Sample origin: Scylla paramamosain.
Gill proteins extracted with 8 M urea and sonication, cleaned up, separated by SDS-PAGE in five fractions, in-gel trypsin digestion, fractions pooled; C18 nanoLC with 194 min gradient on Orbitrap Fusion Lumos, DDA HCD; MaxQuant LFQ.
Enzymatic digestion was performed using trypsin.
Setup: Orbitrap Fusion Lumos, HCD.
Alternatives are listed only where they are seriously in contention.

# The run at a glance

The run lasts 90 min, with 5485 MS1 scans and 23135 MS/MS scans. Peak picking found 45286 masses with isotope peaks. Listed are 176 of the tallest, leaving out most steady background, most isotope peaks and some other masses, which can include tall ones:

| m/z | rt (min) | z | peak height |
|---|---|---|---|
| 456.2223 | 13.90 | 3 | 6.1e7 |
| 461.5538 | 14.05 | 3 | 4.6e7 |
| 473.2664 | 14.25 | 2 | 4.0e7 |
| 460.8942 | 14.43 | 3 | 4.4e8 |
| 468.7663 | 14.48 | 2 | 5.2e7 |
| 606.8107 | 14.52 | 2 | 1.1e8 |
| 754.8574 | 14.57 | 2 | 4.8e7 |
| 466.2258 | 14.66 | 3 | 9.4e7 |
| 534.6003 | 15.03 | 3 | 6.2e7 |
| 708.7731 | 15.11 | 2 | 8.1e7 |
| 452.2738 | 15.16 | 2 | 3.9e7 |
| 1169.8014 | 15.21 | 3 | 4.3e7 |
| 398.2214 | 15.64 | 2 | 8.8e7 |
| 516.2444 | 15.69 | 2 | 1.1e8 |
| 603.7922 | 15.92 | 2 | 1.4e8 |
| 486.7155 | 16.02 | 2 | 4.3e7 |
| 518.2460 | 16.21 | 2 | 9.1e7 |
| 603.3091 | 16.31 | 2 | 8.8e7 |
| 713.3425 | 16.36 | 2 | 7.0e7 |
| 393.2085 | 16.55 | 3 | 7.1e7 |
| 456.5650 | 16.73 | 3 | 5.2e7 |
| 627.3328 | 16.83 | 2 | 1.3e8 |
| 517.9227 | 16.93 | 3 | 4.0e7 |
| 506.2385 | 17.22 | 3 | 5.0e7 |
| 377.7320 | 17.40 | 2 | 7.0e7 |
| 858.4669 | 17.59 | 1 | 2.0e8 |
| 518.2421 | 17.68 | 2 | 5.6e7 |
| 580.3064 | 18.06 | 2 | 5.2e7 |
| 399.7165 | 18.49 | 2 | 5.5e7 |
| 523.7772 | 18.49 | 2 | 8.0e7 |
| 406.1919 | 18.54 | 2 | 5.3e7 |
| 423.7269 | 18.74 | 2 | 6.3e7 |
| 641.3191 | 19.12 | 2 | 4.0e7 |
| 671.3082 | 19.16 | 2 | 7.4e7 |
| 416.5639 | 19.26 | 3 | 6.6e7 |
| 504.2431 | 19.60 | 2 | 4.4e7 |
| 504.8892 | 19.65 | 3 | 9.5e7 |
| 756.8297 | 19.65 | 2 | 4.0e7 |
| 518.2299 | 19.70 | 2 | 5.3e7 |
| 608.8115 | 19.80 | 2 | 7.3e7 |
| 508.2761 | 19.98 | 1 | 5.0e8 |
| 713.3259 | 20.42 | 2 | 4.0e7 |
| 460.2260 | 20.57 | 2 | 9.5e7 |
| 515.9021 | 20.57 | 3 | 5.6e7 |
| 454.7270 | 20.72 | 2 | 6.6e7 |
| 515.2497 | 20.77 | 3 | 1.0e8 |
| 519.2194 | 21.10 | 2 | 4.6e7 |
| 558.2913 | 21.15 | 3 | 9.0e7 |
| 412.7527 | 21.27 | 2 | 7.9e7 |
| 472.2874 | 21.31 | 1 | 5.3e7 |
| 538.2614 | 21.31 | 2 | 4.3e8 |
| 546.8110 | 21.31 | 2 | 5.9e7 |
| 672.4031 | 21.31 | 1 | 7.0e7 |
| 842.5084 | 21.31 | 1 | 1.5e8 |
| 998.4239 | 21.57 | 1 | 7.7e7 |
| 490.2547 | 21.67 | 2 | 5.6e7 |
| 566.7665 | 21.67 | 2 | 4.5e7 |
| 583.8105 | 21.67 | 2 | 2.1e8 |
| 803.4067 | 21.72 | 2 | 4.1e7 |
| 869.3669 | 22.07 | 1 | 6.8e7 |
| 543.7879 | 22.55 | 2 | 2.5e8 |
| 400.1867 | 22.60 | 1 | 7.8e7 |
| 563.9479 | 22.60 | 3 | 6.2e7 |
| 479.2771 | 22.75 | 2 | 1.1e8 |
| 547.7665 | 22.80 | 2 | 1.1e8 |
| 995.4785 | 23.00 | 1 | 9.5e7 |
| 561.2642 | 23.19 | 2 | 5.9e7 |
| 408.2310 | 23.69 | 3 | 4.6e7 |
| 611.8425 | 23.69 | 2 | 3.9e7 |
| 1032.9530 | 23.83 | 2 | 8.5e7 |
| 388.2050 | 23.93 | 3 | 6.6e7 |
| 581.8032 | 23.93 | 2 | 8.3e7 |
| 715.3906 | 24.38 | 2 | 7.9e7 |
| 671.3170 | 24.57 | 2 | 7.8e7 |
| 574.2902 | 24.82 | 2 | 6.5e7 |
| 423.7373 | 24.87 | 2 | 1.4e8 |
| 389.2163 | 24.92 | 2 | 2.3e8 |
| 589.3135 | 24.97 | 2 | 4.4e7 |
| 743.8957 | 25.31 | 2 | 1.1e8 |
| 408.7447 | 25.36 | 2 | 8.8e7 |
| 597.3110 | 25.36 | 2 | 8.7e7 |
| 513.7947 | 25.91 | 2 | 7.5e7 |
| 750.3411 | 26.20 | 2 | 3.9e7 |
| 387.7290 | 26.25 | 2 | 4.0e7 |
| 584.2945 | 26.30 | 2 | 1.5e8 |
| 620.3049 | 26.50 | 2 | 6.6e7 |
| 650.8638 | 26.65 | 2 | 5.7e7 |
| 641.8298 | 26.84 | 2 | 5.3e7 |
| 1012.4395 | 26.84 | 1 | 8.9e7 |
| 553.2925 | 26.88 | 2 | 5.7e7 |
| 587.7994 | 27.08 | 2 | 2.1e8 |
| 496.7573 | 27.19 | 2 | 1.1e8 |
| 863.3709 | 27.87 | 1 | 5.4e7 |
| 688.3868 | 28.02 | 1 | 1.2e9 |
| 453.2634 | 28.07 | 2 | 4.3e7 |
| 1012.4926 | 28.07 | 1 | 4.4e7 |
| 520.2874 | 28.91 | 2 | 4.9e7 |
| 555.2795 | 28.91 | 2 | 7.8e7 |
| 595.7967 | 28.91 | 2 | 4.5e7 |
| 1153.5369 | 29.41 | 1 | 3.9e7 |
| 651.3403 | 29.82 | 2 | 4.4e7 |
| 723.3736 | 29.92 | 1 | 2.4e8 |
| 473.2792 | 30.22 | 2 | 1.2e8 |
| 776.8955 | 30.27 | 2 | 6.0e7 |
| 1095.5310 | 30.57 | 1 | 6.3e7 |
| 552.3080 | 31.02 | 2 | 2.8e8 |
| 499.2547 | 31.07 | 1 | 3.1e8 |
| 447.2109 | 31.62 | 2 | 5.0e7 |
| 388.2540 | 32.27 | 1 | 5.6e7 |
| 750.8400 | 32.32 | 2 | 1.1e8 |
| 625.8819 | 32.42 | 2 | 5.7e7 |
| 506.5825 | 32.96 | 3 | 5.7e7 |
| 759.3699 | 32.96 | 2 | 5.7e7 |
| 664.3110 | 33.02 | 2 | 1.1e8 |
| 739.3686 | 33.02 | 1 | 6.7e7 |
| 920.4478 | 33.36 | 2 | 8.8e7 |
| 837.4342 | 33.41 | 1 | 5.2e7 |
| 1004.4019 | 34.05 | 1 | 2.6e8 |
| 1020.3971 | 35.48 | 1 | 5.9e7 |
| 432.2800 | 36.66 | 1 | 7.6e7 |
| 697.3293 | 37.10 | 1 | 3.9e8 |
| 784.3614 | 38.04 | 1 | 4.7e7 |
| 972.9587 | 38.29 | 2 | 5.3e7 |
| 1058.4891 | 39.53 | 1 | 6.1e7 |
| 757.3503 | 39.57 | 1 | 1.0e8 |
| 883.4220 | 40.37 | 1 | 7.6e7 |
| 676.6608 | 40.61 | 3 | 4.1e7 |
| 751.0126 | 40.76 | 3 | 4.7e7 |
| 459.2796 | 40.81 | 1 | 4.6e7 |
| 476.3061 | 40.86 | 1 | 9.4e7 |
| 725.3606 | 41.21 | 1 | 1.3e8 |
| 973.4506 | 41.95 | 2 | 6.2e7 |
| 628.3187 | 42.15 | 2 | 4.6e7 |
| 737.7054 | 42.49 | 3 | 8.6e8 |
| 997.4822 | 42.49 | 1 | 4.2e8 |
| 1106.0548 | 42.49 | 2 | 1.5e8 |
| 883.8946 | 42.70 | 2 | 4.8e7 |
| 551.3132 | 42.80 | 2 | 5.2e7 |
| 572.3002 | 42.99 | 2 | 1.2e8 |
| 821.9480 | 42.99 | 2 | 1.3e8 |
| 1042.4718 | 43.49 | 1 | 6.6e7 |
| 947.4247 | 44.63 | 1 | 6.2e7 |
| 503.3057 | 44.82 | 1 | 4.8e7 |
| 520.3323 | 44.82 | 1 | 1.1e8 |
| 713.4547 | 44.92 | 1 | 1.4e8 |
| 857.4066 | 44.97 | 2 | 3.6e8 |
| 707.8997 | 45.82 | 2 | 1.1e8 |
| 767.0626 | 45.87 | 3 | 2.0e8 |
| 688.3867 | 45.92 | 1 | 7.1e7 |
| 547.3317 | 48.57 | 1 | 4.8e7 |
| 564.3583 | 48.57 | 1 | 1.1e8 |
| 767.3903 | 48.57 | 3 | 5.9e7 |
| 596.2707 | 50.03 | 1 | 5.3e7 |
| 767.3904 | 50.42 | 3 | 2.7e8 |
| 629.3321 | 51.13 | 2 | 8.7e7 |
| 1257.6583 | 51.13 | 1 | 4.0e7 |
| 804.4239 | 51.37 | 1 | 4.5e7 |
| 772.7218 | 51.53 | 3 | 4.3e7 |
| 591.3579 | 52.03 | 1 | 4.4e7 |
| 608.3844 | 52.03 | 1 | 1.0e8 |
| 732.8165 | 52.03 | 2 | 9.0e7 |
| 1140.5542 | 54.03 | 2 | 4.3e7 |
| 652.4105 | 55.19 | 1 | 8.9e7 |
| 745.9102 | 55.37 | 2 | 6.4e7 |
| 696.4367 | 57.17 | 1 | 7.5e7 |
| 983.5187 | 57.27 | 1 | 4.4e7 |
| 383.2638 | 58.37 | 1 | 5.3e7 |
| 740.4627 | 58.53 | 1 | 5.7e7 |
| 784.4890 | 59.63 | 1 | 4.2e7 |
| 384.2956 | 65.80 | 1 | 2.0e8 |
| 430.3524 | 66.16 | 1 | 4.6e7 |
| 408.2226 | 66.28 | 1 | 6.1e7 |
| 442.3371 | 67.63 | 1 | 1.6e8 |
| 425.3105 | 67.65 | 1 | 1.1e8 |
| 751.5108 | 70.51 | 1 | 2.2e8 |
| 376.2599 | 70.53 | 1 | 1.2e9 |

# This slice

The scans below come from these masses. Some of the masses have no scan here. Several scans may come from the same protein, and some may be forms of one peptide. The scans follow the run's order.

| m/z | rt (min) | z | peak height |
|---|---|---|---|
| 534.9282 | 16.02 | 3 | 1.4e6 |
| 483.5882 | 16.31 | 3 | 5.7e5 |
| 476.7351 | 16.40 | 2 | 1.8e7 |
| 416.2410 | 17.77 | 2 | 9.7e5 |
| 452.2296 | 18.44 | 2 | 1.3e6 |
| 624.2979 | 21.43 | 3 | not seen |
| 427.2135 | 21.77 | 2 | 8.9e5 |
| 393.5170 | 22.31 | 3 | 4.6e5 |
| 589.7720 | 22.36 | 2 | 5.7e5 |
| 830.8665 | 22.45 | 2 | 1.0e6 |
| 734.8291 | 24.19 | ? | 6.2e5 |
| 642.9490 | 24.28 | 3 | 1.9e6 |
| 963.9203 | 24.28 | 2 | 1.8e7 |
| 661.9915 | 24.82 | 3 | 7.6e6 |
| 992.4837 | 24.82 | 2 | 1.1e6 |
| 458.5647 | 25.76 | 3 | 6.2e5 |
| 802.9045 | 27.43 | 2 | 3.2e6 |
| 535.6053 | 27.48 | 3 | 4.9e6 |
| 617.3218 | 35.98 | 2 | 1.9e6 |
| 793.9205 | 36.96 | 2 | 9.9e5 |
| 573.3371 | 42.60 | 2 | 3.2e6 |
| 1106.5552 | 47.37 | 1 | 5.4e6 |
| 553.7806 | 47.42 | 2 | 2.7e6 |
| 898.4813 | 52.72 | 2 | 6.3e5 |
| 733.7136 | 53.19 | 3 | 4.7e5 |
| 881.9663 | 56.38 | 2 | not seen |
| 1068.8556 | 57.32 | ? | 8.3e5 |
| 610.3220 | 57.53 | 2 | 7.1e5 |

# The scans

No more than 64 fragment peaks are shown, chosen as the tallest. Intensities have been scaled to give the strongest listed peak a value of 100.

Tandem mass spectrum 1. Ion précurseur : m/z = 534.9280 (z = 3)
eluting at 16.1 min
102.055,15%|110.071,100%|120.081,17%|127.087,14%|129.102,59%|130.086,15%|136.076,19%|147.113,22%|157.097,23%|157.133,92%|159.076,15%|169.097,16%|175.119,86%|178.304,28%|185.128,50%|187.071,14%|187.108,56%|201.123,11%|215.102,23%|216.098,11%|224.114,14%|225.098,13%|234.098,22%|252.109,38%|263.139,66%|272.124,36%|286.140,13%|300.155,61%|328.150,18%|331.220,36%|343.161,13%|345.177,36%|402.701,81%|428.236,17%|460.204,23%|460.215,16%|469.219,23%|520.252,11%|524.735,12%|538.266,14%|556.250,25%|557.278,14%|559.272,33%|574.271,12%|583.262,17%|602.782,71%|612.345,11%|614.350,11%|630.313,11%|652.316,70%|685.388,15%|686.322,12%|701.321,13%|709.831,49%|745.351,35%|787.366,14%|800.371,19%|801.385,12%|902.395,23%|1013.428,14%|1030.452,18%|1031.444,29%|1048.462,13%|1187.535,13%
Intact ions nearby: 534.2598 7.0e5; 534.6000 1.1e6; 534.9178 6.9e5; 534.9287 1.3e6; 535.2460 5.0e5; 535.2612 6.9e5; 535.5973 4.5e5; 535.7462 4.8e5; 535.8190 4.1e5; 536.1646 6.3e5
Fragment ions: 175.119 is y1 +R; 331.220 is y2 +R; 402.701 is y6++; 460.215 is y7++ +N(deam); 1048.462 is y8 +E; 524.735 is y8++; 574.271 is y9++ +V; 602.782 is y10++ +G; 652.316 is y11++ +V; 709.831 is y12++ +D; 745.351 is y13++ +A; 185.128 is b2 +LA; 300.155 is b3 +D; 428.236 is y3-NH3; 557.278 is y4-NH3; 686.322 is y5-NH3; 787.366 is y6-NH3; 902.395 is y7-NH3; 1030.452 is y8-H2O; 1031.444 is y8-NH3; 1187.535 is y10-NH3; 701.321 is y12-NH3++; 157.133 is a2; 129.102 is internal VG-CO; 157.097 is internal VG; 159.076 is internal AD-CO; 187.071 is internal AD; 187.108 is internal DV-CO; 215.102 is internal DV; 272.124 is internal DVG; 286.140 is internal ADV; 343.161 is internal ADVG; 102.055 is imm. E
Putative peptide: LADVGVEN(deam)TEENRR
Match confidence: fairly confident, 90%
Runners-up: LADVGVENTEEN(deam)RR, doubtful, 10%
These differ only in where the modification sits.
Source protein: Fructose-bisphosphate aldolase (O3P69_001660, A0AAW0UZ95)

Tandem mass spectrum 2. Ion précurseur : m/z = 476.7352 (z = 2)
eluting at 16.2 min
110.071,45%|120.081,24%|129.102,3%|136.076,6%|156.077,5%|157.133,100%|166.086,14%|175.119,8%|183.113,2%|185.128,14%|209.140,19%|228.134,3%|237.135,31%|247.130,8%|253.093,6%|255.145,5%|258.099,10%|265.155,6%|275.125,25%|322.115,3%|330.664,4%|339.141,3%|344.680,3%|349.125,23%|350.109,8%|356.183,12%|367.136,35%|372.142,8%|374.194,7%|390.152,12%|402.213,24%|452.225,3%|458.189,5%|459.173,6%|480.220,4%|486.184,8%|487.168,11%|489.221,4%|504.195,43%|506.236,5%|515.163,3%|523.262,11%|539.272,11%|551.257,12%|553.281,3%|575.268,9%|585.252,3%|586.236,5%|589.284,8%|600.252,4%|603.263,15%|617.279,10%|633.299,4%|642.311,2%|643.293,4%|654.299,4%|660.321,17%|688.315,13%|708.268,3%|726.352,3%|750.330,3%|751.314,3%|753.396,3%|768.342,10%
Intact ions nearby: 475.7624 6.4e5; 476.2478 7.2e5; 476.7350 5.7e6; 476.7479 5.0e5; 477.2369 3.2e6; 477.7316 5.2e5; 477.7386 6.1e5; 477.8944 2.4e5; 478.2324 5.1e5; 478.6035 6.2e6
Fragment ions: 166.086 is y1 +F; 265.155 is y2 +V; 402.213 is y3 +H; 539.272 is y4 +H; 654.299 is y5 +D; 768.342 is y6 +N; 185.128 is b2 +AL; 551.257 is b5 +NDH; 688.315 is b6 +H; 750.330 is y6-H2O; 751.314 is y6-NH3; 157.133 is a2; 523.262 is a5; 660.321 is a6; 367.136 is internal NDH; 374.194 is internal HHV; 390.152 is internal DHH; 480.220 is internal LNDH; 489.221 is internal DHHV; 504.195 is internal NDHH; 110.071 is imm. H; 120.081 is imm. F
Putative peptide: ALNDHHVF
Match confidence: confident, 99%
Runners-up: none found
Source protein: Fructose-bisphosphate aldolase (O3P69_001660, A0AAW0UZ95)

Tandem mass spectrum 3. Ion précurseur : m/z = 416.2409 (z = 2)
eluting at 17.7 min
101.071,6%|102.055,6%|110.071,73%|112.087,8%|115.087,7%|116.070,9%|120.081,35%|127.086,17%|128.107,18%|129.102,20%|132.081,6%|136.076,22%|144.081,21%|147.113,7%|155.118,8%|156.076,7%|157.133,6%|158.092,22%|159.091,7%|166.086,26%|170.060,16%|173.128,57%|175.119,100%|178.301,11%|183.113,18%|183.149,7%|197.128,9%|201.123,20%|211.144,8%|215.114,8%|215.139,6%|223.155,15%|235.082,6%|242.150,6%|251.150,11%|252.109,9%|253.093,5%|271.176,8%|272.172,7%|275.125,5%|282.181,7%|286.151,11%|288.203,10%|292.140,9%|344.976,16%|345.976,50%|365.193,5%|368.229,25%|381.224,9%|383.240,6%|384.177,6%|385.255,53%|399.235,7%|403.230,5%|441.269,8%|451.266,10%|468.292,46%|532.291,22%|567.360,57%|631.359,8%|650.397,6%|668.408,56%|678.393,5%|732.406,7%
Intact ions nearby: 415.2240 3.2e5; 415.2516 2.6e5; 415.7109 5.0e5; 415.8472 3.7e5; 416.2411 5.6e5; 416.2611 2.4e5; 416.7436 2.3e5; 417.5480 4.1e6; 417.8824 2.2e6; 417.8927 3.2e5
Fragment ions: 175.119 is y1 +R; 288.203 is y2 +L; 385.255 is y3 +P; 532.291 is y4 +M(ox); 631.359 is y5 +V; 732.406 is y6 +T; 201.123 is b2 +VT; 158.092 is y1-NH3; 271.176 is y2-NH3; 368.229 is y3-NH3; 468.292 is y4-CH4SO; 567.360 is y5-CH4SO; 668.408 is y6-CH4SO; 183.113 is b2-H2O; 282.181 is b3-H2O; 173.128 is a2; 112.087 is imm. R-NH3
Putative peptide: VTVM(ox)PLR
Match confidence: confident, 99%
Runners-up: none found
Source protein: Cyclase (O3P69_004409, A0AAW0UBV7)

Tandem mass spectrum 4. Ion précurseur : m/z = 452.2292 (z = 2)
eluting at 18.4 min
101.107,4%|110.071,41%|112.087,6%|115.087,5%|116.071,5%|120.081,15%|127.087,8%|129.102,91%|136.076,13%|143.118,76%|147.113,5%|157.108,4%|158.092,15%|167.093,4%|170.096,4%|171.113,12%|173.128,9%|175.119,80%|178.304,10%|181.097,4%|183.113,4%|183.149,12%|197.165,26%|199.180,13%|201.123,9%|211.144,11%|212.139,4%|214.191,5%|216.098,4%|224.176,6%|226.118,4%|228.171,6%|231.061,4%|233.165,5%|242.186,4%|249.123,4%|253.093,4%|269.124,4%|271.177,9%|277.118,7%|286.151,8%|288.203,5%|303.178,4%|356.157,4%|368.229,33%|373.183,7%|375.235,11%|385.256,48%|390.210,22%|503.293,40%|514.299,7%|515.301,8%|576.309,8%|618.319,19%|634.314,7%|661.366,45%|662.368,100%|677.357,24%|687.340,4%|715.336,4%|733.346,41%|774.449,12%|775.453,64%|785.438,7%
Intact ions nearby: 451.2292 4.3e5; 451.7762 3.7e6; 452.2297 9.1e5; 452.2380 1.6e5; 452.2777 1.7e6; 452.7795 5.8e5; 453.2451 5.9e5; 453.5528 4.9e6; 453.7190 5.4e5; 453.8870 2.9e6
Fragment ions: 175.119 is y1 +R; 303.178 is y2 +Q; 390.210 is y3 +S; 503.293 is y4 +L; 618.319 is y5 +D; 733.346 is y6 +D; 171.113 is b2 +GL; 157.108 is y1-H2O; 158.092 is y1-NH3; 286.151 is y2-NH3; 373.183 is y3-NH3; 715.336 is y6-H2O; 143.118 is a2; 112.087 is imm. R-NH3
Putative peptide: GLDDLSQR
Match confidence: confident, 99%
Runners-up: none found
Source protein: Fructose-bisphosphate aldolase (O3P69_001660, A0AAW0UZ95)

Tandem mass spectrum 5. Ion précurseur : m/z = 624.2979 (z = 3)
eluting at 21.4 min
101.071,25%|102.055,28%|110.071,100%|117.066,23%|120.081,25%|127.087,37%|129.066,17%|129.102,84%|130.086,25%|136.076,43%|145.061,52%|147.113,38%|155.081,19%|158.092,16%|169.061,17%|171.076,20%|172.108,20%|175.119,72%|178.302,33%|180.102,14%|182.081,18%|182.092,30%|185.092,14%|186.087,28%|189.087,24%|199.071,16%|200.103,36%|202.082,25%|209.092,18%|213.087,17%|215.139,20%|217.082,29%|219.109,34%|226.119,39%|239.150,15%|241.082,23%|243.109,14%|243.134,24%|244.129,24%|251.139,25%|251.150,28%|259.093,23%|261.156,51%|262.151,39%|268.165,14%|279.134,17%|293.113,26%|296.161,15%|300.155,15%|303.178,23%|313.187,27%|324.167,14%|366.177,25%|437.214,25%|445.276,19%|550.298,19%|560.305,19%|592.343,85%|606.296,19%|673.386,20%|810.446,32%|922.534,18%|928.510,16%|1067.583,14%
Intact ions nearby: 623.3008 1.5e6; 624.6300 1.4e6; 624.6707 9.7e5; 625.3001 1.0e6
Fragment ions: 147.113 is y1 +K; 261.156 is y2 +N; 445.276 is y4 +AI; 560.305 is y5 +D; 673.386 is y6 +L; 810.446 is y7 +H; 1067.583 is y10 +ASV; 145.061 is b2 +SG; 202.082 is b3 +G; 129.102 is y1-H2O; 130.086 is y1-NH3; 244.129 is y2-NH3; 117.066 is a2; 243.109 is internal GGQ; 300.155 is internal LDA; 324.167 is internal SVH; 366.177 is internal HLD; 437.214 is internal HLDA; 101.071 is imm. Q; 102.055 is imm. E; 110.071 is imm. H
Putative peptide: SGGQSEEEASVHLDAINK
Match confidence: confident, 99%
Runners-up: none found
Source protein: Fructose-bisphosphate aldolase (O3P69_001660, A0AAW0UZ95)

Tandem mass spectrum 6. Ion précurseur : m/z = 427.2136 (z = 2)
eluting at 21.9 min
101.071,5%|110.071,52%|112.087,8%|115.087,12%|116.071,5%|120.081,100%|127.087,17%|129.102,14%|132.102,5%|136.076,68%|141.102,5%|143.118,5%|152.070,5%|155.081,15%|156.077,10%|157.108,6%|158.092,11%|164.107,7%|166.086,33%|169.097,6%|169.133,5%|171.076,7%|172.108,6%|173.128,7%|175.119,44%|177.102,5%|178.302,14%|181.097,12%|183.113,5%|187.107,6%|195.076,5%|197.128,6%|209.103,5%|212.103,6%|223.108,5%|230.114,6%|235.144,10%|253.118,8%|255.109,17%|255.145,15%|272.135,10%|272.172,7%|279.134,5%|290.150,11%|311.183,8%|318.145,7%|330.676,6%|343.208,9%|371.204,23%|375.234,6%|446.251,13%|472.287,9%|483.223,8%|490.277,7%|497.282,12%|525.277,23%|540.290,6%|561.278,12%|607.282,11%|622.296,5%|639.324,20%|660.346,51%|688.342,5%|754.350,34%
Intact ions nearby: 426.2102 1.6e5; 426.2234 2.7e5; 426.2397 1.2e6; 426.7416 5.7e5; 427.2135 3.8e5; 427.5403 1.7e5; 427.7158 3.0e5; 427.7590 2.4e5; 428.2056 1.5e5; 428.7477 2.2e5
Fragment ions: 166.086 is y1 +F; 483.223 is y4 +PGY; 639.324 is y5 +R; 754.350 is y6 +D; 371.204 is b3 +VDR; 525.277 is b5 +PG; 688.342 is b6 +Y; 622.296 is y5-NH3; 187.107 is a2; 343.208 is a3; 497.282 is a5; 660.346 is a6; 311.183 is internal RPG; 318.145 is internal PGY; 112.087 is imm. R-NH3; 120.081 is imm. F; 136.076 is imm. Y
Putative peptide: VDRPGYF
Match confidence: fairly confident, 95%
Runners-up: none found
Source protein: formyltetrahydrofolate dehydrogenase (O3P69_018098, A0AAW0THQ8)

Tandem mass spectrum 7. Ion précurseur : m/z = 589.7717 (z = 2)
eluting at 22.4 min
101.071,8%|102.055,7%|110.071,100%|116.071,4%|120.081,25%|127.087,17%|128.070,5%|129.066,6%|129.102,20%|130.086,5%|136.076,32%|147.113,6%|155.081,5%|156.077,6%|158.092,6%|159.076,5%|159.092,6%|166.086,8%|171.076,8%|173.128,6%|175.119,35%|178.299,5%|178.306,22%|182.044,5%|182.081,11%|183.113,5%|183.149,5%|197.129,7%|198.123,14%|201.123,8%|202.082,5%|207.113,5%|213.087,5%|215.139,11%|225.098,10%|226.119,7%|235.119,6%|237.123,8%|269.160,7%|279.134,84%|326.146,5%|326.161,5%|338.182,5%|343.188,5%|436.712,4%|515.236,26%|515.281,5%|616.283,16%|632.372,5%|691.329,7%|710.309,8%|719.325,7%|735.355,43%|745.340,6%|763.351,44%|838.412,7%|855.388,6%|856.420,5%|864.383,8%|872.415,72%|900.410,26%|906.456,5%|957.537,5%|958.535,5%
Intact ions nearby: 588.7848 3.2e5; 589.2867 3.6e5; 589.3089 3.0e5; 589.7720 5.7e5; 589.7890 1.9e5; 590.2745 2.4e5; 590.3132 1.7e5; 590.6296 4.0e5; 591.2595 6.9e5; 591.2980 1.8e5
Fragment ions: 182.081 is y1 +Y; 279.134 is y2 +P; 343.188 is b2 +WR; 515.236 is b4 +GD; 616.283 is b5 +T; 763.351 is b6 +F; 900.410 is b7 +H; 326.161 is b2-NH3; 745.340 is b6-H2O; 735.355 is a6; 872.415 is a7; 235.119 is internal HP; 110.071 is imm. H; 120.081 is imm. F; 136.076 is imm. Y; 159.092 is imm. W
Putative peptide: WRGDTFHPY
Match confidence: confident, 99%
Runners-up: none found
Source protein: LIM zinc-binding domain-containing protein (O3P69_000245, A0AAW0UV98)

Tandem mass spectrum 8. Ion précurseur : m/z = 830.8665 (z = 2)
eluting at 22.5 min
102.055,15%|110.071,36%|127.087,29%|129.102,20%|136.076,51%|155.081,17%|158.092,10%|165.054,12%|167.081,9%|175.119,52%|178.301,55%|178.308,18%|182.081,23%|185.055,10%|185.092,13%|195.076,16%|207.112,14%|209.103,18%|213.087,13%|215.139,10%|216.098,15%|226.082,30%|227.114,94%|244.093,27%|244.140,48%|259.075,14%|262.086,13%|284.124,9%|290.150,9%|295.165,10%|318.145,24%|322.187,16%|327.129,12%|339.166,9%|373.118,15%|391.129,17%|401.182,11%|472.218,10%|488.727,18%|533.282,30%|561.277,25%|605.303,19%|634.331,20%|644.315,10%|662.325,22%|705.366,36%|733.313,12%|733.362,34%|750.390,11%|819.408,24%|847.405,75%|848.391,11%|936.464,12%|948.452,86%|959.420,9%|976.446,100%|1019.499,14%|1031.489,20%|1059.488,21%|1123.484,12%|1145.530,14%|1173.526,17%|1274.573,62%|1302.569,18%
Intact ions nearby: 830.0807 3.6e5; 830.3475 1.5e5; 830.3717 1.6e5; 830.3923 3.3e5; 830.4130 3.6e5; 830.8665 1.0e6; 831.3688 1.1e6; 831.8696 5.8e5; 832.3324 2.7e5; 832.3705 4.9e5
Fragment ions: 182.081 is y1 +Y; 295.165 is y2 +L; 244.140 is b2 +SR; 561.277 is b5 +PGY; 662.325 is b6 +T; 733.362 is b7 +A; 847.405 is b8 +N; 976.446 is b9 +E; 488.727 is b9++; 1123.484 is b10 +M(ox); 227.114 is b2-NH3; 644.315 is b6-H2O; 959.420 is b9-NH3; 1059.488 is b10-CH4SO; 1173.526 is b11-CH4SO; 1302.569 is b12-CH4SO; 533.282 is a5; 634.331 is a6; 705.366 is a7; 819.408 is a8; 948.452 is a9; 318.145 is internal PGY; 373.118 is internal NEM(ox)-H2O; 391.129 is internal NEM(ox); 102.055 is imm. E; 136.076 is imm. Y
Putative peptide: SRPGYTANEM(ox)NELY
Match confidence: confident, 99%
Runners-up: none found
Source protein: LIM zinc-binding domain-containing protein (O3P69_000245, A0AAW0UV98)

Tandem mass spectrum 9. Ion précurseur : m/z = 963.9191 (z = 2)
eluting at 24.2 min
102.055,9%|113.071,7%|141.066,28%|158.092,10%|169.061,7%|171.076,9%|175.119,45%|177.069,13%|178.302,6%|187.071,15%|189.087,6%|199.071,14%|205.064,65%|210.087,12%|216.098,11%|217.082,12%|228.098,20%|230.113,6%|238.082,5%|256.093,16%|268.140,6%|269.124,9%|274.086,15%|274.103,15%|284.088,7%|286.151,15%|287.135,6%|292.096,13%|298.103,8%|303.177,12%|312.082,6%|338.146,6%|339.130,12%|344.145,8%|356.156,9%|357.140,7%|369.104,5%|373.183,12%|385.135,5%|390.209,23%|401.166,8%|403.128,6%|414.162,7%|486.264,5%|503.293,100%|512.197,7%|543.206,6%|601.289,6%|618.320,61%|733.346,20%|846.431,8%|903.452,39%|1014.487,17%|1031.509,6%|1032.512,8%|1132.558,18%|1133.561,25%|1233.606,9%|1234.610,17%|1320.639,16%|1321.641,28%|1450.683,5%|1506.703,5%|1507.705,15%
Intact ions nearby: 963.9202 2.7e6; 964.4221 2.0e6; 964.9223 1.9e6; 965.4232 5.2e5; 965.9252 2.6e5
Compared with scan 4, the neutral mass is about 1023.38 Da heavier. Recurring here: scan 4's y1, y2, y3, y4, y5 and y6.
Fragment ions: 175.119 is y1 +R; 303.177 is y2 +Q; 390.209 is y3 +S; 503.293 is y4 +L; 618.320 is y5 +D; 733.346 is y6 +D; 846.431 is y7 +L; 903.452 is y8 +G; 1031.509 is y9 +Q; 1132.558 is y10 +T; 1233.606 is y11 +T; 1320.639 is y12 +S; 1506.703 is y14 +GE; 205.064 is b2 +M(ox)G; 292.096 is b3 +S; 158.092 is y1-NH3; 286.151 is y2-NH3; 373.183 is y3-NH3; 486.264 is y4-NH3; 601.289 is y5-NH3; 1014.487 is y9-NH3; 141.066 is b2-CH4SO; 228.098 is b3-CH4SO; 274.086 is b3-H2O; 357.140 is b4-CH4SO; 403.128 is b4-H2O; 414.162 is b5-CH4SO; 543.206 is b6-CH4SO; 177.069 is a2; 169.061 is internal EG-H2O; 171.076 is internal ST-H2O; 187.071 is internal EG; 189.087 is internal ST; 199.071 is internal SE-H2O; 216.098 is internal SQ; 217.082 is internal SE; 230.113 is internal TQ; 256.093 is internal GSE-H2O; 269.124 is internal TQG-H2O; 274.103 is internal GSE; 287.135 is internal TQG; 344.145 is internal LDD; 401.166 is internal GLDD; 102.055 is imm. E; 1032.512 is y9 isotope
Putative peptide: M(ox)GSEGESTTQGLDDLSQR
Match confidence: confident, 99%
Runners-up: none found
Source protein: Fructose-bisphosphate aldolase (O3P69_001660, A0AAW0UZ95)

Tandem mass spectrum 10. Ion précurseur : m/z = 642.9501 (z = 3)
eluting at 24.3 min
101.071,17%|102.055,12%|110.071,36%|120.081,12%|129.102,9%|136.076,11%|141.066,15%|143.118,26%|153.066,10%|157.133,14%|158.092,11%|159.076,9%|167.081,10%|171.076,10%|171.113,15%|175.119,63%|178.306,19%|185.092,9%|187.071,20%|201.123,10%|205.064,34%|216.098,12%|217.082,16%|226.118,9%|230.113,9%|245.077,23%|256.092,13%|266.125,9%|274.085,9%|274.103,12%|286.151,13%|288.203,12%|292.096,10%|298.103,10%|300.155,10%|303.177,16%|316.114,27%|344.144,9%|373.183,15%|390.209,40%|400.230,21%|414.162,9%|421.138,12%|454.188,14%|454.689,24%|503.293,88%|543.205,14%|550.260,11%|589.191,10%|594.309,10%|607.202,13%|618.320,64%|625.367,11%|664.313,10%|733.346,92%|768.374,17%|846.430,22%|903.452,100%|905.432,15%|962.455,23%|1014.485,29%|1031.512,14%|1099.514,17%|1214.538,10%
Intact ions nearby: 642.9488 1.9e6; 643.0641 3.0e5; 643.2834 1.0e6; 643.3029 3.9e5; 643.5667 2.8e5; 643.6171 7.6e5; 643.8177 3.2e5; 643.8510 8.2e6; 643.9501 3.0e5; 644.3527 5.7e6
Same neutral mass as scan 9, at another charge and at about the same time. Recurring here: that scan's y2, y3, y4, y5, y6, y7, y8 and y9.
Fragment ions: 175.119 is y1 +R; 303.177 is y2 +Q; 390.209 is y3 +S; 503.293 is y4 +L; 618.320 is y5 +D; 733.346 is y6 +D; 846.430 is y7 +L; 903.452 is y8 +G; 1031.512 is y9 +Q; 205.064 is b2 +M(ox)G; 292.096 is b3 +S; 421.138 is b4 +E; 607.202 is b6 +GE; 158.092 is y1-NH3; 286.151 is y2-NH3; 373.183 is y3-NH3; 1014.485 is y9-NH3; 141.066 is b2-CH4SO; 274.085 is b3-H2O; 414.162 is b5-CH4SO; 543.205 is b6-CH4SO; 589.191 is b6-H2O; 143.118 is internal GL-CO; 159.076 is internal EG-CO; 171.113 is internal GL; 187.071 is internal EG; 201.123 is internal LS; 216.098 is internal SQ; 217.082 is internal SE; 230.113 is internal TQ; 256.092 is internal GSE-H2O; 274.103 is internal GSE; 298.103 is internal EGE-H2O; 316.114 is internal EGE; 344.144 is internal LDD; 101.071 is imm. Q; 102.055 is imm. E
Putative peptide: M(ox)GSEGESTTQGLDDLSQR
Match confidence: confident, 99%
Runners-up: none found
Source protein: Fructose-bisphosphate aldolase (O3P69_001660, A0AAW0UZ95)

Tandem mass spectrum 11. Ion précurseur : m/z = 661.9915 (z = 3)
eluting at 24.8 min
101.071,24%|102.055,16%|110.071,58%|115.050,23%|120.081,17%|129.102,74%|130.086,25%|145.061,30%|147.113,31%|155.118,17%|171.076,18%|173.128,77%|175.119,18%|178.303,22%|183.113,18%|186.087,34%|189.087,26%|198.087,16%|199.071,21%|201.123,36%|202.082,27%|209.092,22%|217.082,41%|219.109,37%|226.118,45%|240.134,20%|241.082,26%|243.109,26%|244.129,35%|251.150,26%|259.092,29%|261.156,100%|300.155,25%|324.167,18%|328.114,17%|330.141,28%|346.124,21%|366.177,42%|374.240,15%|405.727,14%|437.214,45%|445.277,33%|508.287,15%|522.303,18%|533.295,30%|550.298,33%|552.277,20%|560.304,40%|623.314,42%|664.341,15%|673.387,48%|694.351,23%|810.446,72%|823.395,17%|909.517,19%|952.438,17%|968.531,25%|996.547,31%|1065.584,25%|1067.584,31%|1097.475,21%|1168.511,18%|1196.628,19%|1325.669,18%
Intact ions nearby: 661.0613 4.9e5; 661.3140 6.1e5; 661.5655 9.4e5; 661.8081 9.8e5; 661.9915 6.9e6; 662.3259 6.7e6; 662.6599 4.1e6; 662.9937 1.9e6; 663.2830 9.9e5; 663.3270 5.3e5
Relative to scan 5, the neutral mass is about 113.08 Da heavier. Recurring here: scan 5's y1, y2, y4, y5, y6, y7 and y10.
Fragment ions: 147.113 is y1 +K; 261.156 is y2 +N; 374.240 is y3 +I; 445.277 is y4 +A; 560.304 is y5 +D; 673.387 is y6 +L; 810.446 is y7 +H; 405.727 is y7++; 909.517 is y8 +V; 996.547 is y9 +S; 1067.584 is y10 +A; 1196.628 is y11 +E; 1325.669 is y12 +E; 201.123 is b2 +LS; 129.102 is y1-H2O; 130.086 is y1-NH3; 244.129 is y2-NH3; 183.113 is b2-H2O; 240.134 is b3-H2O; 173.128 is a2; 202.082 is internal SGG; 243.109 is internal GGQ; 300.155 is internal LDA; 324.167 is internal SVH; 328.114 is internal SEE-H2O; 330.141 is internal SGGQ; 346.124 is internal SEE; 366.177 is internal HLD; 437.214 is internal HLDA; 101.071 is imm. Q; 102.055 is imm. E; 110.071 is imm. H
Putative peptide: LSGGQSEEEASVHLDAINK
Match confidence: confident, 99%
Runners-up: none found
Source protein: Fructose-bisphosphate aldolase (O3P69_001660, A0AAW0UZ95)

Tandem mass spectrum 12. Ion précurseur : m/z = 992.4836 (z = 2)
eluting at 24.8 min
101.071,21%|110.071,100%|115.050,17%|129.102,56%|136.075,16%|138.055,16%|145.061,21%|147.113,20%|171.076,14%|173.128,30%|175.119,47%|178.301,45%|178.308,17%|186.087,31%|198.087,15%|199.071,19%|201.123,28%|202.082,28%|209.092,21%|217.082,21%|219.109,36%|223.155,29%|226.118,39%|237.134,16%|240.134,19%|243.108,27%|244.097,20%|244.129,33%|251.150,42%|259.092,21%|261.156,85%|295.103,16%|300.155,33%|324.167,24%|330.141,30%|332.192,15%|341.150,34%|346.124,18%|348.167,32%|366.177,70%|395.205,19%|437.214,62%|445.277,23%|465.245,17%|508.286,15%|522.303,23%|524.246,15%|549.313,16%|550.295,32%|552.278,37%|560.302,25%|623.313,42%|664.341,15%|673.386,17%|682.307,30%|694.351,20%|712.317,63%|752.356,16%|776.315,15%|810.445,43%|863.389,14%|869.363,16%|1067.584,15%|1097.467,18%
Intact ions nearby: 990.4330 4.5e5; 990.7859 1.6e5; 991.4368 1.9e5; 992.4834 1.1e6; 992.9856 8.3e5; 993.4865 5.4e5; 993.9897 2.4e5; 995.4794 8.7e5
Same neutral mass as scan 11, at another charge and at about the same time. Shared peaks include scan 11's b2, y1, y2, y4, y5, y6, y7 and y10.
Fragment ions: 147.113 is y1 +K; 261.156 is y2 +N; 445.277 is y4 +AI; 560.302 is y5 +D; 673.386 is y6 +L; 810.445 is y7 +H; 1067.584 is y10 +ASV; 201.123 is b2 +LS; 129.102 is y1-H2O; 244.129 is y2-NH3; 240.134 is b3-H2O; 173.128 is a2; 202.082 is internal SGG; 243.108 is internal GGQ; 300.155 is internal LDA; 324.167 is internal SVH; 330.141 is internal SGGQ; 346.124 is internal SEE; 366.177 is internal HLD; 395.205 is internal ASVH; 437.214 is internal HLDA; 465.245 is internal VHLD; 101.071 is imm. Q; 110.071 is imm. H
Putative peptide: LSGGQSEEEASVHLDAINK
Match confidence: fairly confident, 90%
Runners-up: none found
Source protein: Fructose-bisphosphate aldolase (O3P69_001660, A0AAW0UZ95)

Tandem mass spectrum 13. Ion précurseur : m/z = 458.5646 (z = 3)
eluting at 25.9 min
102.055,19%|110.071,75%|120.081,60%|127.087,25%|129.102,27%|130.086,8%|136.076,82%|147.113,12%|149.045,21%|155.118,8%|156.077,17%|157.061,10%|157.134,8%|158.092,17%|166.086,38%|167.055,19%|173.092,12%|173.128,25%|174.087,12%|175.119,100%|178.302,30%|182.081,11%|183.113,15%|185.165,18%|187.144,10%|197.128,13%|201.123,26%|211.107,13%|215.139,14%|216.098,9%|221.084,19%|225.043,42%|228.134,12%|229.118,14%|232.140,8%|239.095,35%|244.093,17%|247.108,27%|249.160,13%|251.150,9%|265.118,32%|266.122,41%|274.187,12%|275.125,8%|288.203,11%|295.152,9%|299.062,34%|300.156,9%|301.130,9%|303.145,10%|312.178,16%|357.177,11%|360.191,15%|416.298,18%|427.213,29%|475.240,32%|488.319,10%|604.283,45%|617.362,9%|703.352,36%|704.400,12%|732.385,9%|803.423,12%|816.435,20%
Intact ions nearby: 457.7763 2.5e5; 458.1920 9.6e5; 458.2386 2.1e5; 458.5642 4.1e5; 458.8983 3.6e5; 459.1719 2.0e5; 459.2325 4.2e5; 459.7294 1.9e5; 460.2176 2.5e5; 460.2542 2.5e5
Fragment ions: 175.119 is y1 +R; 312.178 is y2 +H; 475.240 is y3 +Y; 604.283 is y4 +E; 703.352 is y5 +V; 816.435 is y6 +L; 158.092 is y1-NH3; 295.152 is y2-NH3; 174.087 is a2; 357.177 is internal LNE; 102.055 is imm. E; 110.071 is imm. H; 136.076 is imm. Y
Putative peptide: NSLNELVEYHR
Match confidence: fairly confident, 95%
Runners-up: none found
Source protein: Protein E(Sev)2B (O3P69_008092, A0AAW0T046)

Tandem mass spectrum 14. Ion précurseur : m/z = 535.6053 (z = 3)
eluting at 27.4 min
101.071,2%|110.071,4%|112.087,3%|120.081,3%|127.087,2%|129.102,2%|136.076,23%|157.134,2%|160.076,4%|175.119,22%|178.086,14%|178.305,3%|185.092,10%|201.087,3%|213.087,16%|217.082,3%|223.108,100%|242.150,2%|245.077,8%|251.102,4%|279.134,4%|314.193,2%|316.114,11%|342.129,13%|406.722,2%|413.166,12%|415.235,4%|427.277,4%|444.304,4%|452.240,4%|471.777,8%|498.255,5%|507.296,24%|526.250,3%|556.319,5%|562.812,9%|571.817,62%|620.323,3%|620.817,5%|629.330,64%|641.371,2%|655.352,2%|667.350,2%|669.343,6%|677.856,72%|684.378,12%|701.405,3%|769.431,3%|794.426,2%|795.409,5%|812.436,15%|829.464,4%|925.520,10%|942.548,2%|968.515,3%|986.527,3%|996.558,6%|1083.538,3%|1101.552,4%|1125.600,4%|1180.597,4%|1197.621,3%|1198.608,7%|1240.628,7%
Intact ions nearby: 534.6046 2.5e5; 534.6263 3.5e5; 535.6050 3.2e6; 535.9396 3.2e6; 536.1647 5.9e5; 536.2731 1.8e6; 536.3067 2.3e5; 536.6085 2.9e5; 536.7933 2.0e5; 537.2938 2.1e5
Fragment ions: 175.119 is y1 +R; 444.304 is y3 +LR; 701.405 is y5 +QE; 829.464 is y6 +Q; 415.235 is y6++; 942.548 is y7 +L; 471.777 is y7++; 507.296 is y8++ +A; 571.817 is y9++ +E; 629.330 is y10++ +D; 677.856 is y11++ +P; 452.240 is y11+++; 251.102 is b2 +SY; 314.193 is y2-NH3; 427.277 is y3-NH3; 556.319 is y4-NH3; 684.378 is y5-NH3; 812.436 is y6-NH3; 406.722 is y6-NH3++; 925.520 is y7-NH3; 996.558 is y8-NH3; 1125.600 is y9-NH3; 562.812 is y9-H2O++; 1240.628 is y10-NH3; 620.323 is y10-H2O++; 620.817 is y10-NH3++; 669.343 is y11-NH3++; 223.108 is a2; 185.092 is internal PD-CO; 201.087 is internal EA; 213.087 is internal PD; 217.082 is internal DE-CO; 242.150 is internal LQ; 245.077 is internal DE; 316.114 is internal DEA; 342.129 is internal PDE; 413.166 is internal PDEA; 526.250 is internal PDEAL; 101.071 is imm. Q; 112.087 is imm. R-NH3; 136.076 is imm. Y
Putative peptide: SYPDEALQQELRR
Match confidence: confident, 99%
Runners-up: none found
Source protein: Fructose-bisphosphate aldolase (O3P69_001660, A0AAW0UZ95)

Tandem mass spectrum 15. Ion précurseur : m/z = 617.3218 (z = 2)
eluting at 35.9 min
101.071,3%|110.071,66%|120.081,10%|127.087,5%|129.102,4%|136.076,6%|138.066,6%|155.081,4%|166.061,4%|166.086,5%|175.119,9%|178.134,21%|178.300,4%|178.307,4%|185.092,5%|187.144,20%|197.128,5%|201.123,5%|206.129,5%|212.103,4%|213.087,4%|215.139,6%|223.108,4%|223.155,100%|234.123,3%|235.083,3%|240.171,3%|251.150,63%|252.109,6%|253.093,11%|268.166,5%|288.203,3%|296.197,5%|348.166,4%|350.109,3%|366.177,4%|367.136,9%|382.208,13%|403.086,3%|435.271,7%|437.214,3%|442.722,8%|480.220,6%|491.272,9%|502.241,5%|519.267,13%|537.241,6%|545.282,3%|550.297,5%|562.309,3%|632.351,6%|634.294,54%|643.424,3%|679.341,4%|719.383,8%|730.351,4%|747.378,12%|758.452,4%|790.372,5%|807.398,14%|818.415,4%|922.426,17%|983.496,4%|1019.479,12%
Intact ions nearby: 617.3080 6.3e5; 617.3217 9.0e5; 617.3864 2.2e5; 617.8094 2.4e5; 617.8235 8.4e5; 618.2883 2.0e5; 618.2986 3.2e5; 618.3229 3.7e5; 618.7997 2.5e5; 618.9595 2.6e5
Fragment ions: no ion series assigned
Putative peptide: unidentified

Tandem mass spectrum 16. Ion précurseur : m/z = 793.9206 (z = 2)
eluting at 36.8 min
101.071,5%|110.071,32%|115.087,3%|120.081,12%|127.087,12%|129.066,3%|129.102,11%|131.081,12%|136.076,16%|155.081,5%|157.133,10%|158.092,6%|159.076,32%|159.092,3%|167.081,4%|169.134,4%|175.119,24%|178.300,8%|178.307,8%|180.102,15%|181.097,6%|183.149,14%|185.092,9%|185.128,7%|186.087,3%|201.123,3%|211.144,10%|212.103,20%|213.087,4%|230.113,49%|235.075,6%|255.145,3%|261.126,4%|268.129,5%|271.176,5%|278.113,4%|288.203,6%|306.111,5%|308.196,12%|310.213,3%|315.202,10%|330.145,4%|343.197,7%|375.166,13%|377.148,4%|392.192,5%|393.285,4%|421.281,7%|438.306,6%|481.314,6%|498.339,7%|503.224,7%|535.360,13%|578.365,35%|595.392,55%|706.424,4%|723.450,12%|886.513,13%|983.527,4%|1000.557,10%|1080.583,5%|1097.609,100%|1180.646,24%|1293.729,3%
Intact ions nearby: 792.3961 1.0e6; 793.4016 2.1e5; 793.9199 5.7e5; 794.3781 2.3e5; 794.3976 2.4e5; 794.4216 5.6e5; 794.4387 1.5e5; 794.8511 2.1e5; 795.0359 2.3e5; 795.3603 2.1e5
Fragment ions: 175.119 is y1 +R; 288.203 is y2 +I; 498.339 is y4 +PI; 595.392 is y5 +P; 723.450 is y6 +Q; 886.513 is y7 +Y; 1000.557 is y8 +N; 1097.609 is y9 +P; 159.076 is b2 +SA; 230.113 is b3 +A; 343.197 is b4 +I; 158.092 is y1-NH3; 271.176 is y2-NH3; 481.314 is y4-NH3; 578.365 is y5-NH3; 706.424 is y6-NH3; 983.527 is y8-NH3; 1080.583 is y9-NH3; 1180.646 is y10-CH4SO; 1293.729 is y11-CH4SO; 212.103 is b3-H2O; 131.081 is a2; 315.202 is a4; 157.133 is internal AI-CO; 183.149 is internal PI-CO; 185.128 is internal AI; 211.144 is internal PI; 261.126 is internal IM(ox); 278.113 is internal NY; 308.196 is internal PPI; 375.166 is internal PNY; 421.281 is internal PPII; 503.224 is internal PNYQ; 101.071 is imm. Q; 136.076 is imm. Y
Putative peptide: SAAIM(ox)PNYQPPIIR
Match confidence: confident, 99%
Runners-up: none found
Source protein: Beta-ureidopropionase (O3P69_006202, A0AAW0U8Z0)

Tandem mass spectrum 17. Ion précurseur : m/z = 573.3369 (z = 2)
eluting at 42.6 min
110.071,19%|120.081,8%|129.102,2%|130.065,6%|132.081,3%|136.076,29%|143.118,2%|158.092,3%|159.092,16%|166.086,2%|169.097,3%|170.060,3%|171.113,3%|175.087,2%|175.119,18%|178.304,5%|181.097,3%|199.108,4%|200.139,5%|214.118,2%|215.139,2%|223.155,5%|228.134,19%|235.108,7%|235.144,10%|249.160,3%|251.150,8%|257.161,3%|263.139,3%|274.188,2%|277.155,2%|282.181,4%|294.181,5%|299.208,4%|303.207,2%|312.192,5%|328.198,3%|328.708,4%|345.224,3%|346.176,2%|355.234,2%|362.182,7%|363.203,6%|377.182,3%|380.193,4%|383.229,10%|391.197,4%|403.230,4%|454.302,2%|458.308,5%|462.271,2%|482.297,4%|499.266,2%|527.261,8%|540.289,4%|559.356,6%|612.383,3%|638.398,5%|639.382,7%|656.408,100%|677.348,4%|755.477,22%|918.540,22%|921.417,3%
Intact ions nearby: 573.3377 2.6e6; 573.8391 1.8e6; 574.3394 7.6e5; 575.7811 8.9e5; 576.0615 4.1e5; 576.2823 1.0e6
Fragment ions: 175.119 is y1 +R; 274.188 is y2 +V; 345.224 is y3 +A; 458.308 is y4 +L; 559.356 is y5 +T; 656.408 is y6 +P; 328.708 is y6++; 755.477 is y7 +V; 918.540 is y8 +Y; 228.134 is b3 +GGI; 391.197 is b4 +Y; 158.092 is y1-NH3; 257.161 is y2-NH3; 328.198 is y3-NH3; 638.398 is y6-H2O; 639.382 is y6-NH3; 200.139 is a3; 363.203 is a4; 143.118 is internal GI-CO; 171.113 is internal GI; 181.097 is internal PT-H2O; 199.108 is internal PT; 215.139 is internal TL; 235.144 is internal YV-CO; 249.160 is internal IY-CO; 263.139 is internal YV; 277.155 is internal IY; 294.181 is internal PTL-H2O; 312.192 is internal PTL; 383.229 is internal PTLA; 482.297 is internal PTLAV; 136.076 is imm. Y
Putative peptide: GGIYVPTLAVR
Match confidence: confident, 99%
Runners-up: none found
Source protein: Carboxypeptidase (O3P69_016801, A0AAW0SZJ9)

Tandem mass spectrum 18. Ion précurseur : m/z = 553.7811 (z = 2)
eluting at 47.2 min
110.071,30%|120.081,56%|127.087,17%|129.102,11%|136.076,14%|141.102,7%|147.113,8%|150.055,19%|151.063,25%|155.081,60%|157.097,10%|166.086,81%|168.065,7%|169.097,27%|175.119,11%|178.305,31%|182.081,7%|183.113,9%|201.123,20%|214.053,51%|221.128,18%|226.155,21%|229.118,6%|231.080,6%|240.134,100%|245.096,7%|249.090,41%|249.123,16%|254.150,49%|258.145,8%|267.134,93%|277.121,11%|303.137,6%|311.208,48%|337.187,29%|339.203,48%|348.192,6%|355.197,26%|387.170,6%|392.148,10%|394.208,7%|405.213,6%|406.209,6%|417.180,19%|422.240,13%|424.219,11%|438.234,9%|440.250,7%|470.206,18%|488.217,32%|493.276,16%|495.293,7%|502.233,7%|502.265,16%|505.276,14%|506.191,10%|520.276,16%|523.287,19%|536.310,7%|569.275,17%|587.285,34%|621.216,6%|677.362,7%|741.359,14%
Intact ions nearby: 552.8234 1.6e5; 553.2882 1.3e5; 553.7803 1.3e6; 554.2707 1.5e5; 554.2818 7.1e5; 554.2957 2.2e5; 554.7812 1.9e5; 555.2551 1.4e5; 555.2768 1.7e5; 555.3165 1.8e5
Fragment ions: 166.086 is y1 +F; 267.134 is y2 +T; 520.276 is y5 +PGV; 249.090 is b2 +TM(ox); 417.180 is b4 +PA; 488.217 is b5 +A; 587.285 is b6 +V; 741.359 is b8 +PG; 249.123 is y2-H2O; 348.192 is y3-H2O; 405.213 is y4-H2O; 502.265 is y5-H2O; 231.080 is b2-H2O; 424.219 is b5-CH4SO; 470.206 is b5-H2O; 523.287 is b6-CH4SO; 569.275 is b6-H2O; 677.362 is b8-CH4SO; 240.134 is internal PAA; 254.150 is internal VPG; 258.145 is internal GVT; 339.203 is internal PAAV; 355.197 is internal PGVT; 387.170 is internal M(ox)PAA; 493.276 is internal PAAVPG; 120.081 is imm. F
Putative peptide: TM(ox)PAAVPGVTF
Match confidence: confident, 99%
Runners-up: none found
Source protein: Fructose-bisphosphate aldolase (O3P69_001660, A0AAW0UZ95)

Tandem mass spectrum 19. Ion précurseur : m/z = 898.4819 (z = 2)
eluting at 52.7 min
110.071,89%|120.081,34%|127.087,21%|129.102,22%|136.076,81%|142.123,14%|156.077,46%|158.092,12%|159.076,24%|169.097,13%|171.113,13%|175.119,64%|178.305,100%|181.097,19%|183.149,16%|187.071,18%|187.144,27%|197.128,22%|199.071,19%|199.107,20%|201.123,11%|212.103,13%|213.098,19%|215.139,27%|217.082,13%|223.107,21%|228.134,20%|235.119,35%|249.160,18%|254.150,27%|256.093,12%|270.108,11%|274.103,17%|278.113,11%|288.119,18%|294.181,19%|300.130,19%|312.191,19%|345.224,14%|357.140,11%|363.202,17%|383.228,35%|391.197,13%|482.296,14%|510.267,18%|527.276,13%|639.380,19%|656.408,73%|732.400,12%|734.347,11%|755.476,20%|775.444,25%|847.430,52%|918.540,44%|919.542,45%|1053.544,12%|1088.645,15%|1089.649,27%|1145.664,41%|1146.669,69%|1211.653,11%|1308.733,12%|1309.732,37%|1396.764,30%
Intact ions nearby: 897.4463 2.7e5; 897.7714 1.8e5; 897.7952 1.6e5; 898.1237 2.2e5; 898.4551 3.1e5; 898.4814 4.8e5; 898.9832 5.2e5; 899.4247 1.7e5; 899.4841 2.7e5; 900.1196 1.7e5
Against scan 17, the neutral mass is about 650.29 Da heavier. Shared peaks include that scan's y1, y3, y6, y7 and y8.
Fragment ions: 175.119 is y1 +R; 345.224 is y3 +AV; 656.408 is y6 +PTL; 755.476 is y7 +V; 918.540 is y8 +Y; 1088.645 is y10 +GI; 1145.664 is y11 +G; 1308.733 is y12 +Y; 215.139 is b2 +IT; 158.092 is y1-NH3; 639.380 is y6-NH3; 197.128 is b2-H2O; 254.150 is b3-H2O; 187.144 is a2; 228.134 is internal GGI; 256.093 is internal GES-H2O; 270.108 is internal TGE-H2O; 274.103 is internal GES; 278.113 is internal YGG; 288.119 is internal TGE; 294.181 is internal PTL-H2O; 312.191 is internal PTL; 383.228 is internal PTLA; 391.197 is internal YGGI; 482.296 is internal PTLAV; 136.076 is imm. Y; 919.542 is y8 isotope
Putative peptide: ITGESYGGIYVPTLAVR
Match confidence: confident, 99%
Runners-up: none found
Source protein: Carboxypeptidase (O3P69_016801, A0AAW0SZJ9)

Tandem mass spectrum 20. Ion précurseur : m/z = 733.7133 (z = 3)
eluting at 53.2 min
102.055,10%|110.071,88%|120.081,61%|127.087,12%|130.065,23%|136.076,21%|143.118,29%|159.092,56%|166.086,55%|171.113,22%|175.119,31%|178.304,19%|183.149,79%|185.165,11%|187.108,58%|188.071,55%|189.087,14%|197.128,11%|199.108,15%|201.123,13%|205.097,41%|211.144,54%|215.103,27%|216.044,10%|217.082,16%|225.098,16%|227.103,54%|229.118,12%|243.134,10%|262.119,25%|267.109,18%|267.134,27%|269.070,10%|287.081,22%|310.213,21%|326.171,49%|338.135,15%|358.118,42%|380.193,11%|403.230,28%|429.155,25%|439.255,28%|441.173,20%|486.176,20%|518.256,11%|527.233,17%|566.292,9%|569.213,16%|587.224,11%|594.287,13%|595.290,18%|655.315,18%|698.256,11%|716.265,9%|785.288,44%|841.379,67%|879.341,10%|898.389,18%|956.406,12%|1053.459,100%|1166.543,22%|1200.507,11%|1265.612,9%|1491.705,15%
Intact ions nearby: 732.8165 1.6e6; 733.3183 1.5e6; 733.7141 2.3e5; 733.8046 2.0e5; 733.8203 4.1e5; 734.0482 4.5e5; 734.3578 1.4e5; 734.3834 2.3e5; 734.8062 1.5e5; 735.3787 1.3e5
Fragment ions: 175.119 is y1 +R; 403.230 is y3 +LD; 518.256 is y4 +D; 655.315 is y5 +H; 841.379 is y7 +GE; 956.406 is y8 +D; 1053.459 is y9 +P; 527.233 is y9++; 1166.543 is y10 +L; 1265.612 is y11 +V; 1491.705 is y13 +PE; 171.113 is b2 +GL; 143.118 is a2; 310.213 is internal LVP; 326.171 is internal VEP; 439.255 is internal PIVE; 102.055 is imm. E; 110.071 is imm. H
Putative peptide: GLVPIVEPEVLPDGEHDLDR
Match confidence: confident, 99%
Runners-up: none found
Source protein: Fructose-bisphosphate aldolase (O3P69_001660, A0AAW0UZ95)

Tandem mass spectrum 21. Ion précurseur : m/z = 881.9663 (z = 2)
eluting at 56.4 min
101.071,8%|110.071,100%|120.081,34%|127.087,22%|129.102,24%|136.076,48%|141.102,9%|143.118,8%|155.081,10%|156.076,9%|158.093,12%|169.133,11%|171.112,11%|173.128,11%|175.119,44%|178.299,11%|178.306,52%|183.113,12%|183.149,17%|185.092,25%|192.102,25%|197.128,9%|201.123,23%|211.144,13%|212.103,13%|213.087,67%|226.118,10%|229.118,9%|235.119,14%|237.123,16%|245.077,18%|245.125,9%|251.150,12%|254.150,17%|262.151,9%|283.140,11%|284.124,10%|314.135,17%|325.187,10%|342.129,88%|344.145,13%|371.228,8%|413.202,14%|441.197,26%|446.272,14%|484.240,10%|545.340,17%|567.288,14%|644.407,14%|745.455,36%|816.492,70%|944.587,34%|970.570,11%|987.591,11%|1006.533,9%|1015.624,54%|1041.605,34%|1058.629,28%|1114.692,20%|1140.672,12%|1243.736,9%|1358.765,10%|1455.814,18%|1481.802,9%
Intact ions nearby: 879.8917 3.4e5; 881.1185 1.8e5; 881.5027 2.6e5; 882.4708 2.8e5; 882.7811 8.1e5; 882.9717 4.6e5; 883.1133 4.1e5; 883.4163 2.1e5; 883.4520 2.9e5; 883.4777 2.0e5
Fragment ions: no ion series assigned
Putative peptide: unknown

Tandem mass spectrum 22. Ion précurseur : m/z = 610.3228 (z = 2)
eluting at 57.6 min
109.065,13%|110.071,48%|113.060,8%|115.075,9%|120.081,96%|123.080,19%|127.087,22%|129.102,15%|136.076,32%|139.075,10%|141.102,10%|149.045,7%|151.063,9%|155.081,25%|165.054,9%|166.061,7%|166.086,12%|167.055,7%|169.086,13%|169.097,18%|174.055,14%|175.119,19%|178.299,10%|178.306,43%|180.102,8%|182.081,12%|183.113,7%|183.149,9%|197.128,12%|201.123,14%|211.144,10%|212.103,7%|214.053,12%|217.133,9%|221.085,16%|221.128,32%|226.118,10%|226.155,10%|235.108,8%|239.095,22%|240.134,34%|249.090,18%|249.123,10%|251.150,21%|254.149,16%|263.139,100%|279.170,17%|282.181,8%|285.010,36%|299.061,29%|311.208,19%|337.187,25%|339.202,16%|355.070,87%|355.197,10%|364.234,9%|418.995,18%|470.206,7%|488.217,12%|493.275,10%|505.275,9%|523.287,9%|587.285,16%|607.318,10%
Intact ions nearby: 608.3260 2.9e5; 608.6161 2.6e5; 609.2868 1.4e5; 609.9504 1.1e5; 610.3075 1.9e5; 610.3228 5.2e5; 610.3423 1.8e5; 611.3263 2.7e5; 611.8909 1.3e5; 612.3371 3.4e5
Compared with scan 18, the neutral mass is about 113.08 Da heavier. The peaks in common include that scan's b2, b5 and b6. Moved by the same mass: scan 18's y1 to 279.170 (y2 here).
Fragment ions: 279.170 is y2 +FL; 249.090 is b2 +TM(ox); 488.217 is b5 +PAA; 587.285 is b6 +V; 470.206 is b5-H2O; 523.287 is b6-CH4SO; 120.081 is imm. F
Putative peptide: TM(ox)PAAVPGVTFL
Match confidence: tentative, 60%
Runners-up: none found
Source protein: Fructose-bisphosphate aldolase (O3P69_001660, A0AAW0UZ95), if the peptide is right

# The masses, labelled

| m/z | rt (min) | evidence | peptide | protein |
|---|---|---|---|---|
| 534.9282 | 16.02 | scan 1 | LADVGVEN(deam)TEENRR (site uncertain) | Fructose-bisphosphate aldolase (A0AAW0UZ95) |
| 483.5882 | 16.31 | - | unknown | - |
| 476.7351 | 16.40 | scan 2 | ALNDHHVF | Fructose-bisphosphate aldolase (A0AAW0UZ95) |
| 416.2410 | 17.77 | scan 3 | VTVM(ox)PLR | Cyclase (A0AAW0UBV7) |
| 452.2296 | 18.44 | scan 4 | GLDDLSQR | Fructose-bisphosphate aldolase (A0AAW0UZ95) |
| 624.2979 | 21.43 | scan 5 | SGGQSEEEASVHLDAINK | Fructose-bisphosphate aldolase (A0AAW0UZ95) |
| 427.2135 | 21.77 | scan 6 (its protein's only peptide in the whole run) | VDRPGYF | formyltetrahydrofolate dehydrogenase (A0AAW0THQ8) (rests on one peptide) |
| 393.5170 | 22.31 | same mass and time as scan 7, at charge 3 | WRGDTFHPY | LIM zinc-binding domain-containing protein (A0AAW0UV98) |
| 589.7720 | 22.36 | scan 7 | WRGDTFHPY | LIM zinc-binding domain-containing protein (A0AAW0UV98) |
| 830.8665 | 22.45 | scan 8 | SRPGYTANEM(ox)NELY | LIM zinc-binding domain-containing protein (A0AAW0UV98) |
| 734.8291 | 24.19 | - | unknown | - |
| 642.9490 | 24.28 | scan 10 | M(ox)GSEGESTTQGLDDLSQR | Fructose-bisphosphate aldolase (A0AAW0UZ95) |
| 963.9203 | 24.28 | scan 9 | M(ox)GSEGESTTQGLDDLSQR | Fructose-bisphosphate aldolase (A0AAW0UZ95) |
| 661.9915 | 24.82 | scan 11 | LSGGQSEEEASVHLDAINK | Fructose-bisphosphate aldolase (A0AAW0UZ95) |
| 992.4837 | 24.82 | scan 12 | LSGGQSEEEASVHLDAINK | Fructose-bisphosphate aldolase (A0AAW0UZ95) |
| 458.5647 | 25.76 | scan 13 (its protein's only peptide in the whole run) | NSLNELVEYHR | Protein E(Sev)2B (A0AAW0T046) (rests on one peptide) |
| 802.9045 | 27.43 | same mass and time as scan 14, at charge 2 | SYPDEALQQELRR | Fructose-bisphosphate aldolase (A0AAW0UZ95) |
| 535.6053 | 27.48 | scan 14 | SYPDEALQQELRR | Fructose-bisphosphate aldolase (A0AAW0UZ95) |
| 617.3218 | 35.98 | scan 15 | unknown | - |
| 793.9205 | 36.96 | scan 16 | SAAIM(ox)PNYQPPIIR | Beta-ureidopropionase (A0AAW0U8Z0) |
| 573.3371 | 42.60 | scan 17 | GGIYVPTLAVR | Carboxypeptidase (A0AAW0SZJ9) |
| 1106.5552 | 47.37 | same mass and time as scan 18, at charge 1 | TM(ox)PAAVPGVTF | Fructose-bisphosphate aldolase (A0AAW0UZ95) |
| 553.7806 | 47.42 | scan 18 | TM(ox)PAAVPGVTF | Fructose-bisphosphate aldolase (A0AAW0UZ95) |
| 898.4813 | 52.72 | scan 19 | ITGESYGGIYVPTLAVR | Carboxypeptidase (A0AAW0SZJ9) |
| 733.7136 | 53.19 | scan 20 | GLVPIVEPEVLPDGEHDLDR | Fructose-bisphosphate aldolase (A0AAW0UZ95) |
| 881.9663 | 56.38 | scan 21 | unknown | - |
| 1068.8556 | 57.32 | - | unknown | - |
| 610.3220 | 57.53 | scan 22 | TM(ox)PAAVPGVTFL (uncertain) | Fructose-bisphosphate aldolase (A0AAW0UZ95), if the peptide is right |

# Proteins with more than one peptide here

- Scans 1, 2, 4, 5, 9, 10, 11, 12, 14, 18 and 20: 9 peptides of Fructose-bisphosphate aldolase (O3P69_001660, A0AAW0UZ95). These scans cover residues 6-18, 44-57, 117-134, 182-201, 216-223 and 260-289 of its 365 residues. Scan 22 may belong here too.
- Scans 7 and 8: 2 peptides of LIM zinc-binding domain-containing protein (O3P69_000245, A0AAW0UV98). These scans cover residues 427-435 and 455-468 of its 618 residues.
- Scans 17 and 19: 2 peptides of Carboxypeptidase (O3P69_016801, A0AAW0SZJ9). These scans cover residues 185-201 of its 290 residues.